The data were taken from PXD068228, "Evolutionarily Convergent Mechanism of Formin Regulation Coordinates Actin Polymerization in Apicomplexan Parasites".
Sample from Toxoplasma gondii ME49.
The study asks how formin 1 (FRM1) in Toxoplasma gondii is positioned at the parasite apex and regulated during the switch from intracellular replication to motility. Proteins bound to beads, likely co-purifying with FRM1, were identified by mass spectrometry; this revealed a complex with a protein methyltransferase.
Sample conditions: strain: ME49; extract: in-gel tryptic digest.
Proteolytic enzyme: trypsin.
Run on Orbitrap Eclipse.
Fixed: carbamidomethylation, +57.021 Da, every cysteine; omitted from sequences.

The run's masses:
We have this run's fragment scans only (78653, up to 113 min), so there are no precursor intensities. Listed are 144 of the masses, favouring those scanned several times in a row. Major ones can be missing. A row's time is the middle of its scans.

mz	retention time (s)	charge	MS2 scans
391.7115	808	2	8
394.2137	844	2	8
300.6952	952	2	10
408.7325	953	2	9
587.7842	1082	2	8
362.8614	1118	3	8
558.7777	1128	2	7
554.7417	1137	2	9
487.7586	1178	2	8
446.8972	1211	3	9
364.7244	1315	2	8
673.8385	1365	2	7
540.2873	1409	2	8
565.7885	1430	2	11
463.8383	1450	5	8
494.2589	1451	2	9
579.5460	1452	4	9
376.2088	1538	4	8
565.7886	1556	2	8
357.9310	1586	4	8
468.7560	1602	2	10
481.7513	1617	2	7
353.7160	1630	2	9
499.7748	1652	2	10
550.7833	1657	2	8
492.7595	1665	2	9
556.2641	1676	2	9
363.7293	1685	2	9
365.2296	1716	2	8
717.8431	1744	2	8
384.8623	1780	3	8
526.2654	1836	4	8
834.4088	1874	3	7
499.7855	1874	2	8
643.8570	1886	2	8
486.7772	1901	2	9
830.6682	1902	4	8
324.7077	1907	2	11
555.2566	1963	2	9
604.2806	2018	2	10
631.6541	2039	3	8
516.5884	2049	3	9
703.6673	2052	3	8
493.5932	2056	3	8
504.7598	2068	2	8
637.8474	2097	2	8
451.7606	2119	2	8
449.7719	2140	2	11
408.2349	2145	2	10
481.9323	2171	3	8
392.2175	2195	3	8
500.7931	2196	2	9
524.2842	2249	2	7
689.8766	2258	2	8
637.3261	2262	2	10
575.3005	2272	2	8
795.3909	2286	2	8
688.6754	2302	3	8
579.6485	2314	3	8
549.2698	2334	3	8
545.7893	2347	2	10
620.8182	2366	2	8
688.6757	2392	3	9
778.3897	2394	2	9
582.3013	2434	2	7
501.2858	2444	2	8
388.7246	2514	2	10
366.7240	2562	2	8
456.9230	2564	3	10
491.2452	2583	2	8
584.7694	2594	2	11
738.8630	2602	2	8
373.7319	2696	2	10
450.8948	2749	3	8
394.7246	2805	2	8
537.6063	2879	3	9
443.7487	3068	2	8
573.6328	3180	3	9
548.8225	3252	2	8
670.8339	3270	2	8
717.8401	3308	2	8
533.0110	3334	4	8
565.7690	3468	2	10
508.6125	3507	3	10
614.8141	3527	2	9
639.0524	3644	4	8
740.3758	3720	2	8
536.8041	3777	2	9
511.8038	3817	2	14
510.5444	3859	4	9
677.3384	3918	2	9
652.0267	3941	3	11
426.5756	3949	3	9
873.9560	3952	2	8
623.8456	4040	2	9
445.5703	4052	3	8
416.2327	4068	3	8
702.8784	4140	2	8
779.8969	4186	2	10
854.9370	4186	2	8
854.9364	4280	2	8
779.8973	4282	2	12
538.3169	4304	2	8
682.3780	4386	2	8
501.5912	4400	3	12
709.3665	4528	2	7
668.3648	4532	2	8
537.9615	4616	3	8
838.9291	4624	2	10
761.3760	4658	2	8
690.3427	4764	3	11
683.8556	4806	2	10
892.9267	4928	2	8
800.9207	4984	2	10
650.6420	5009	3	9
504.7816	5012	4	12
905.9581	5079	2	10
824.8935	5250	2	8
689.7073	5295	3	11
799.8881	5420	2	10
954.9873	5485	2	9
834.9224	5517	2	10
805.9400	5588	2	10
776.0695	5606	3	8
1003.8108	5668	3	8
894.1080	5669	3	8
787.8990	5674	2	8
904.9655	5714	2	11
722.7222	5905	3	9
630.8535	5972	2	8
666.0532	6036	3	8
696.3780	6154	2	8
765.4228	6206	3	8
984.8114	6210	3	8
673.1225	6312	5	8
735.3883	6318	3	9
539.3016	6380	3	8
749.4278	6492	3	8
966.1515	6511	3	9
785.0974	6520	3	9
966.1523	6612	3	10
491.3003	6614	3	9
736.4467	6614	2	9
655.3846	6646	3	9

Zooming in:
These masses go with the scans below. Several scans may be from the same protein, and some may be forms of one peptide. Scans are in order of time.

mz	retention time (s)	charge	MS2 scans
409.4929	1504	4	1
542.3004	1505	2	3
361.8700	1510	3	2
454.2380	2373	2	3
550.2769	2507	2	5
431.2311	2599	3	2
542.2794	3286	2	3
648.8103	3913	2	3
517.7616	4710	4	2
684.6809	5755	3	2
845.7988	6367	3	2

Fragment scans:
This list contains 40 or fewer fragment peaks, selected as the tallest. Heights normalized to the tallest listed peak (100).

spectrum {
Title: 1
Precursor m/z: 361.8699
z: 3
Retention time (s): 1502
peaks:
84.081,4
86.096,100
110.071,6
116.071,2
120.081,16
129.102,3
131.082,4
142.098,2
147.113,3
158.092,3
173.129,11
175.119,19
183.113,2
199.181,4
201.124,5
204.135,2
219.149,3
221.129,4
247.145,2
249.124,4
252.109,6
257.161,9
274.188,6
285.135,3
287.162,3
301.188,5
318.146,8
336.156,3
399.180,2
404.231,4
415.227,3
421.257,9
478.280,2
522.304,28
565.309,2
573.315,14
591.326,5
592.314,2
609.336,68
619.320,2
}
Peptide: ILSAFHNPGK
Assignment confidence: 85%
Marked peaks: 84.081 -> imm(K-NH3) | 86.096 -> imm(L/I) | 110.071 -> imm(H) | 120.081 -> imm(F) | 129.102 -> y1-H2O | 147.113 -> y1 | 199.181 -> a2 | 204.135 -> y2 | 301.188 -> y3 | 399.180 -> int FHN | 415.227 -> y4

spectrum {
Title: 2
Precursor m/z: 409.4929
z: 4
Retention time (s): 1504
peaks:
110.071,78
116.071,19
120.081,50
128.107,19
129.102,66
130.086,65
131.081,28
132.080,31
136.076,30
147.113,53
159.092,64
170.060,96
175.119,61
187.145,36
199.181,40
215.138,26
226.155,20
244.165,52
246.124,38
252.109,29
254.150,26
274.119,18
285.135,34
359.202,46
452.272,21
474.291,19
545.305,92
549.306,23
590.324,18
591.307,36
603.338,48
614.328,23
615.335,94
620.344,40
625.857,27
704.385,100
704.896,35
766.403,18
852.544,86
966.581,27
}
Against scan 1, this peptide measures about 551.35 Da heavier. Recurring here: scan 1's y1. Shifted by that mass: scan 1's y3 to 852.544 (y8 here), y4 to 966.581 (y9 here).
Peptide: ILSAFHNPGKRPGLK
Assignment confidence: 90%
Marked peaks: 110.071 -> imm(H) | 120.081 -> imm(F) | 129.102 -> y1-H2O | 130.086 -> y1-NH3 | 147.113 -> y1 | 199.181 -> a2 | 625.857 -> y11(2+) | 704.896 -> y13(2+) | 852.544 -> y8 | 966.581 -> y9

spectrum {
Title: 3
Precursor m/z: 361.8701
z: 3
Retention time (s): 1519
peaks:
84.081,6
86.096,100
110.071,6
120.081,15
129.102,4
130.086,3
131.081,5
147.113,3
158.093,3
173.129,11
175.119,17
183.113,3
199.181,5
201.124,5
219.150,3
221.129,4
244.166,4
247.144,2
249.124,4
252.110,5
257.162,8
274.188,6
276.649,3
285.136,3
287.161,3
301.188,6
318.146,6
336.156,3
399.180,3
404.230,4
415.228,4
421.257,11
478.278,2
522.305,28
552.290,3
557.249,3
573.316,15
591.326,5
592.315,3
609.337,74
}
Same precursor as scan 1 and at about the same time. Recurring here: scan 1's y1, y3 and y4.
Peptide: ILSAFHNPGK
Assignment confidence: 85%
Marked peaks: 84.081 -> imm(K-NH3) | 86.096 -> imm(L/I) | 110.071 -> imm(H) | 120.081 -> imm(F) | 129.102 -> y1-H2O | 130.086 -> y1-NH3 | 147.113 -> y1 | 199.181 -> a2 | 276.649 -> y5(2+) | 301.188 -> y3 | 399.180 -> int FHN | 415.228 -> y4 | 552.290 -> y5

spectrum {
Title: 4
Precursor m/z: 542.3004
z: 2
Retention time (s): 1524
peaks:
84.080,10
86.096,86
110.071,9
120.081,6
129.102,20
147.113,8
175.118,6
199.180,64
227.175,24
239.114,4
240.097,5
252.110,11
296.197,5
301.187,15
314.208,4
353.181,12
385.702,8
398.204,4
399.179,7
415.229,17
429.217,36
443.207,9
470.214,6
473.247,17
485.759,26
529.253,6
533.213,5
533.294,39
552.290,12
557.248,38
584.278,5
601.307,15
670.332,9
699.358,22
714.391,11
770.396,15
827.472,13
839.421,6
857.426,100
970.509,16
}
The same neutral mass as scan 1, at another charge and at about the same time. Recurring here: that scan's y1, y3 and y4.
Peptide: ILSAFHNPGK
Assignment confidence: 99%
Marked peaks: 84.080 -> imm(K-NH3) | 86.096 -> imm(L/I) | 110.071 -> imm(H) | 120.081 -> imm(F) | 129.102 -> y1-H2O | 147.113 -> y1 | 199.180 -> a2 | 227.175 -> b2 | 252.110 -> int HN | 296.197 -> b3-H2O | 301.187 -> y3 | 314.208 -> b3 | 385.702 -> y7(2+) | 398.204 -> y4-NH3 | 399.179 -> int FHN | 415.229 -> y4 | 429.217 -> y8(2+) | 443.207 -> int SAFH | 470.214 -> int AFHN | 485.759 -> y9(2+) | 533.294 -> prec-H2O(2+) | 552.290 -> y5 | 699.358 -> y6 | 770.396 -> y7 | 839.421 -> y8-H2O | 857.426 -> y8 | 970.509 -> y9

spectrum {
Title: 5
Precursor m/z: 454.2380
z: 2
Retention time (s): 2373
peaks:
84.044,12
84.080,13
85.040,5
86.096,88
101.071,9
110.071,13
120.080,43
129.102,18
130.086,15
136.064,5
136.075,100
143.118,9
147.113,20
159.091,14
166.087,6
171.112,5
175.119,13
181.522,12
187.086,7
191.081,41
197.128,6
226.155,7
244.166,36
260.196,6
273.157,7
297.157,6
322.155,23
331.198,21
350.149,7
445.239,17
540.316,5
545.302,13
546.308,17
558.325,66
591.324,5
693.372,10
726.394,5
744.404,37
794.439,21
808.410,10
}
Peptide: YWLNSPK
Assignment confidence: 99%
Marked peaks: 84.080 -> imm(K-NH3) | 86.096 -> imm(L/I) | 129.102 -> y1-H2O | 130.086 -> y1-NH3 | 136.075 -> imm(Y) | 147.113 -> y1 | 159.091 -> imm(W) | 226.155 -> y2-H2O | 244.166 -> y2 | 322.155 -> a2 | 331.198 -> y3 | 350.149 -> b2 | 445.239 -> y4 | 540.316 -> y5-H2O | 558.325 -> y5 | 726.394 -> y6-H2O | 744.404 -> y6

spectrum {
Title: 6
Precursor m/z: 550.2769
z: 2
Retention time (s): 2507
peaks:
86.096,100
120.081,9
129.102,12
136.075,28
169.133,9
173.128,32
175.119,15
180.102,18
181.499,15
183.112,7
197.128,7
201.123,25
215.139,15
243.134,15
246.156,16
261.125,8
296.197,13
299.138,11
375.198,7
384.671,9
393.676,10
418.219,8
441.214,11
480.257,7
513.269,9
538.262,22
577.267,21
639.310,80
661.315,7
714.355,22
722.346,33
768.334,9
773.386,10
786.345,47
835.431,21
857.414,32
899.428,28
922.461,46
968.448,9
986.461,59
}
Peptide: ISLM[+15.9949]TYEAR
Assignment confidence: 99%
Marked peaks: 86.096 -> imm(L/I) | 136.075 -> imm(Y) | 173.128 -> a2 | 175.119 -> y1 | 183.112 -> b2-H2O | 201.123 -> b2 | 246.156 -> y2 | 261.125 -> int LM[+15.9949] | 296.197 -> b3-H2O | 375.198 -> y3 | 384.671 -> y6-H2O(2+) | 393.676 -> y6(2+) | 441.214 -> y7-H2O(2+) | 538.262 -> y4 | 639.310 -> y5 | 722.346 -> y6-CH4SO | 768.334 -> y6-H2O | 786.345 -> y6 | 835.431 -> y7-CH4SO | 899.428 -> y7 | 922.461 -> y8-CH4SO | 968.448 -> y8-H2O | 986.461 -> y8

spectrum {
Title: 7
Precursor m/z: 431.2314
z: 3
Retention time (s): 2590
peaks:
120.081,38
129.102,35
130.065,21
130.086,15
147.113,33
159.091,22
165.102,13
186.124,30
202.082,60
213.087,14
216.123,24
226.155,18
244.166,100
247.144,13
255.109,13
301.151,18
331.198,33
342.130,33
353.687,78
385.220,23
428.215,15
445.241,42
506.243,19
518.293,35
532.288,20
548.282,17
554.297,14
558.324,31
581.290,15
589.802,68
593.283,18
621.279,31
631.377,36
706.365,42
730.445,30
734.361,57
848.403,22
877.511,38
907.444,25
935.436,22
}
Compared with scan 5, this peptide measures about 384.21 Da heavier. Recurring here: that scan's y1, y2, y3, y4 and y5. Moved by the same mass: that scan's b2 to 734.361 (b5 here).
Peptide: LDRYWLNSPK
Assignment confidence: 99%
Marked peaks: 129.102 -> y1-H2O | 130.086 -> y1-NH3 | 147.113 -> y1 | 159.091 -> imm(W) | 226.155 -> y2-H2O | 244.166 -> y2 | 331.198 -> y3 | 385.220 -> b3 | 428.215 -> y4-NH3 | 445.241 -> y4 | 532.288 -> y8(2+) | 548.282 -> b4 | 558.324 -> y5 | 581.290 -> y9-NH3(2+) | 589.802 -> y9(2+) | 621.279 -> int DRYW | 706.365 -> a5 | 734.361 -> b5
Another precursor seems to contribute: ISNVFVIGKGEK [z=3] - 518.293 -> y5 | 631.377 -> y6 | 730.445 -> y7 | 877.511 -> y8

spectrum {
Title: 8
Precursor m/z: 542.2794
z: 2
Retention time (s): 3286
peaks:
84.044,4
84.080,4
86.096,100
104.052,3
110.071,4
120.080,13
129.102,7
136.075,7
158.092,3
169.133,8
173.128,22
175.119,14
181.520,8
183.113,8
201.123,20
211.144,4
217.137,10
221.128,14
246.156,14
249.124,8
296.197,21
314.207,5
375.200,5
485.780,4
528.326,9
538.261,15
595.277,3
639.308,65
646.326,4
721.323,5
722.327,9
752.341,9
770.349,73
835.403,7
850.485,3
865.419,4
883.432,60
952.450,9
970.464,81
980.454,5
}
Against scan 6, this peptide measures about 15.99 Da lighter. Shared peaks include that scan's b2, y1, y2, y3, y4 and y5. Moved by the same mass: scan 6's y6 to 770.349, y7 to 883.432, y8 to 970.464.
Peptide: ISLMTYEAR
Assignment confidence: 99%
Marked peaks: 84.044 -> imm(E-H2O) | 86.096 -> imm(L/I) | 104.052 -> imm(M) | 136.075 -> imm(Y) | 158.092 -> y1-NH3 | 173.128 -> a2 | 175.119 -> y1 | 183.113 -> b2-H2O | 201.123 -> b2 | 246.156 -> y2 | 296.197 -> b3-H2O | 314.207 -> b3 | 375.200 -> y3 | 538.261 -> y4 | 639.308 -> y5 | 752.341 -> y6-H2O | 770.349 -> y6 | 865.419 -> y7-H2O | 883.432 -> y7 | 952.450 -> y8-H2O | 970.464 -> y8

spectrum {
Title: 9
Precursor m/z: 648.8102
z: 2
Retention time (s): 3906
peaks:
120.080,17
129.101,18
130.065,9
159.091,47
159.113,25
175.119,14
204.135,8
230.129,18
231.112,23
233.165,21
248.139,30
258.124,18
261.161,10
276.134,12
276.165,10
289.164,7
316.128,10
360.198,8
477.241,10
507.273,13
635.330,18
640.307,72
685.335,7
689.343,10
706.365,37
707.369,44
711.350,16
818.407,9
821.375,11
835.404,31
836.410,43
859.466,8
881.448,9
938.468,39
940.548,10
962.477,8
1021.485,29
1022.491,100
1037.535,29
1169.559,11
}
Peptide: QFWEAQFANR
Assignment confidence: 99%
Marked peaks: 120.080 -> imm(F) | 159.091 -> imm(W) | 175.119 -> y1 | 248.139 -> a2 | 258.124 -> b2-H2O | 276.134 -> b2 | 289.164 -> y2 | 316.128 -> int WE | 360.198 -> y3 | 507.273 -> y4 | 635.330 -> y5 | 640.307 -> prec-NH3(2+) | 689.343 -> y6-NH3 | 706.365 -> y6 | 835.404 -> y7 | 1021.485 -> y8
Another precursor seems to contribute: LFVGGLAYNTSR [z=2] - 261.161 -> b2 | 477.241 -> y4 | 881.448 -> y8 | 938.468 -> y9 | 1037.535 -> y10

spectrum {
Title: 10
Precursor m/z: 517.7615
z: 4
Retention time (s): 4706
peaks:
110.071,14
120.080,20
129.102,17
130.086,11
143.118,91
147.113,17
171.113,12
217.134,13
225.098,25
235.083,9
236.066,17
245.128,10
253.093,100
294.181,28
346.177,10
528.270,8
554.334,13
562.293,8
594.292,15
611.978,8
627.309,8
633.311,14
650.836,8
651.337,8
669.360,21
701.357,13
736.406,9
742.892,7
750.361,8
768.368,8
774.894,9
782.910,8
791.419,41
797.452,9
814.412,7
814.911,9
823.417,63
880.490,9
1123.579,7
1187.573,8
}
Peptide: GLDHPFTLNEM[+15.9949]KDFLFK
Assignment confidence: 99%
Marked peaks: 110.071 -> imm(H) | 120.080 -> imm(F) | 129.102 -> y1-H2O | 130.086 -> y1-NH3 | 143.118 -> a2 | 147.113 -> y1 | 171.113 -> b2 | 217.134 -> int PF-CO | 225.098 -> int DH-CO | 245.128 -> int PF | 253.093 -> int DH | 294.181 -> y2 | 346.177 -> int PFT | 528.270 -> y8-H2O(2+) | 554.334 -> y4 | 562.293 -> y9-CH4SO(2+) | 594.292 -> y9(2+) | 633.311 -> y15(3+) | 650.836 -> y10(2+) | 651.337 -> y10(2+) iso1 | 669.360 -> y5 | 701.357 -> y11(2+) | 742.892 -> y12-CH4SO(2+) | 750.361 -> b7-H2O | 768.368 -> b7 | 774.894 -> y12(2+) | 791.419 -> y13-CH4SO(2+) | 797.452 -> y6 | 814.412 -> y13-H2O(2+) | 814.911 -> y13-NH3(2+) | 823.417 -> y13(2+) | 880.490 -> y7-CH4SO | 1123.579 -> y9-CH4SO | 1187.573 -> y9

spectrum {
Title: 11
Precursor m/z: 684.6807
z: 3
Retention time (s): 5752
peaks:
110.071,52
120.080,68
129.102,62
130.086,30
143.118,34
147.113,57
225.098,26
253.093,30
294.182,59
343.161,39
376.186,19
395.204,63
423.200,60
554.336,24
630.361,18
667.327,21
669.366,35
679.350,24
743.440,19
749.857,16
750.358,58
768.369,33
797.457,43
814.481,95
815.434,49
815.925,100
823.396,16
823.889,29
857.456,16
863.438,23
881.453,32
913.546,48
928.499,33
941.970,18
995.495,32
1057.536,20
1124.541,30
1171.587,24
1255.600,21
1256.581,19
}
Compared with scan 10, the neutral mass is about 16.00 Da lighter. Shared peaks include that scan's b7, y1, y2, y4, y5 and y6. Moved by the same mass, divided by the ion's charge: scan 10's y9 to 1171.587, y13(2+) to 815.434.
Peptide: GLDHPFTLNEMKDFLFK
Assignment confidence: 99%
Marked peaks: 110.071 -> imm(H) | 120.080 -> imm(F) | 129.102 -> y1-H2O | 130.086 -> y1-NH3 | 143.118 -> a2 | 147.113 -> y1 | 225.098 -> int DH-CO | 253.093 -> int DH | 294.182 -> y2 | 376.186 -> int DFL | 395.204 -> a4 | 423.200 -> b4 | 554.336 -> y4 | 667.327 -> b6 | 669.366 -> y5 | 749.857 -> b13(2+) | 750.358 -> b7-H2O | 768.369 -> b7 | 797.457 -> y6 | 815.434 -> y13(2+) | 823.396 -> b14(2+) | 863.438 -> b8-H2O | 881.453 -> b8 | 928.499 -> y7 | 995.495 -> b9 | 1057.536 -> y8 | 1124.541 -> b10 | 1171.587 -> y9

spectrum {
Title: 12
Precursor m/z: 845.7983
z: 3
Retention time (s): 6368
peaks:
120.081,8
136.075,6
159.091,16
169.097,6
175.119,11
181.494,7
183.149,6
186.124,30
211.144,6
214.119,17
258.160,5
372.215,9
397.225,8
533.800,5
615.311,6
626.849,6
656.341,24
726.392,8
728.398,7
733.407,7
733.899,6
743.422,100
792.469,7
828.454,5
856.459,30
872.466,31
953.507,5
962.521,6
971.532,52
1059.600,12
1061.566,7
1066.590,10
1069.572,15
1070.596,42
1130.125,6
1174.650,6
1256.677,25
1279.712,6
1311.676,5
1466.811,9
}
Peptide: NVPM[+15.9949]KEILQPLWVVEPPNFLR
Assignment confidence: 90%
Marked peaks: 120.081 -> imm(F) | 159.091 -> imm(W) | 175.119 -> y1 | 183.149 -> int PL-CO | 186.124 -> a2 | 211.144 -> int PL | 214.119 -> b2 | 372.215 -> y6(2+) | 397.225 -> int PLW | 726.392 -> y6-NH3 | 728.398 -> int PM[+15.9949]KEIL | 733.407 -> b12(2+) | 743.422 -> y6 | 872.466 -> y7 | 953.507 -> y8-H2O | 971.532 -> y8 | 1069.572 -> b9 | 1070.596 -> y9 | 1256.677 -> y10 | 1279.712 -> b11 | 1466.811 -> y12

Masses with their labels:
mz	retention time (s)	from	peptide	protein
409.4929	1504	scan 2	ILSAFHNPGKRPGLK	Transmembrane protein (A0A125YIW7)
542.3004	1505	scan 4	ILSAFHNPGK	Transmembrane protein (A0A125YIW7)
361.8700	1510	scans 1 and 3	ILSAFHNPGK	Transmembrane protein (A0A125YIW7)
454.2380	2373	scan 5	YWLNSPK	Transmembrane protein (A0A125YIW7)
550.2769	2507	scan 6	ISLM[+15.9949]TYEAR	Transmembrane protein (A0A125YIW7)
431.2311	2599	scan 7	LDRYWLNSPK	Transmembrane protein (A0A125YIW7)
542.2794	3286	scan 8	ISLMTYEAR	Transmembrane protein (A0A125YIW7)
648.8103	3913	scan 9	QFWEAQFANR	Transmembrane protein (A0A125YIW7)
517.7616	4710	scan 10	GLDHPFTLNEM[+15.9949]KDFLFK	Transmembrane protein (A0A125YIW7)
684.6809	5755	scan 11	GLDHPFTLNEMKDFLFK	Transmembrane protein (A0A125YIW7)
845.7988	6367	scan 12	NVPM[+15.9949]KEILQPLWVVEPPNFLR	Transmembrane protein (A0A125YIW7)

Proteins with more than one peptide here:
- Scans 1, 2, 3, 4, 5, 6, 7, 8, 9, 10, 11 and 12: 8 peptides of Transmembrane protein (TGME49_290030, A0A125YIW7). These scans cover residues 52-72, 78-87, 120-129, 132-155 and 160-176 of its 229 residues.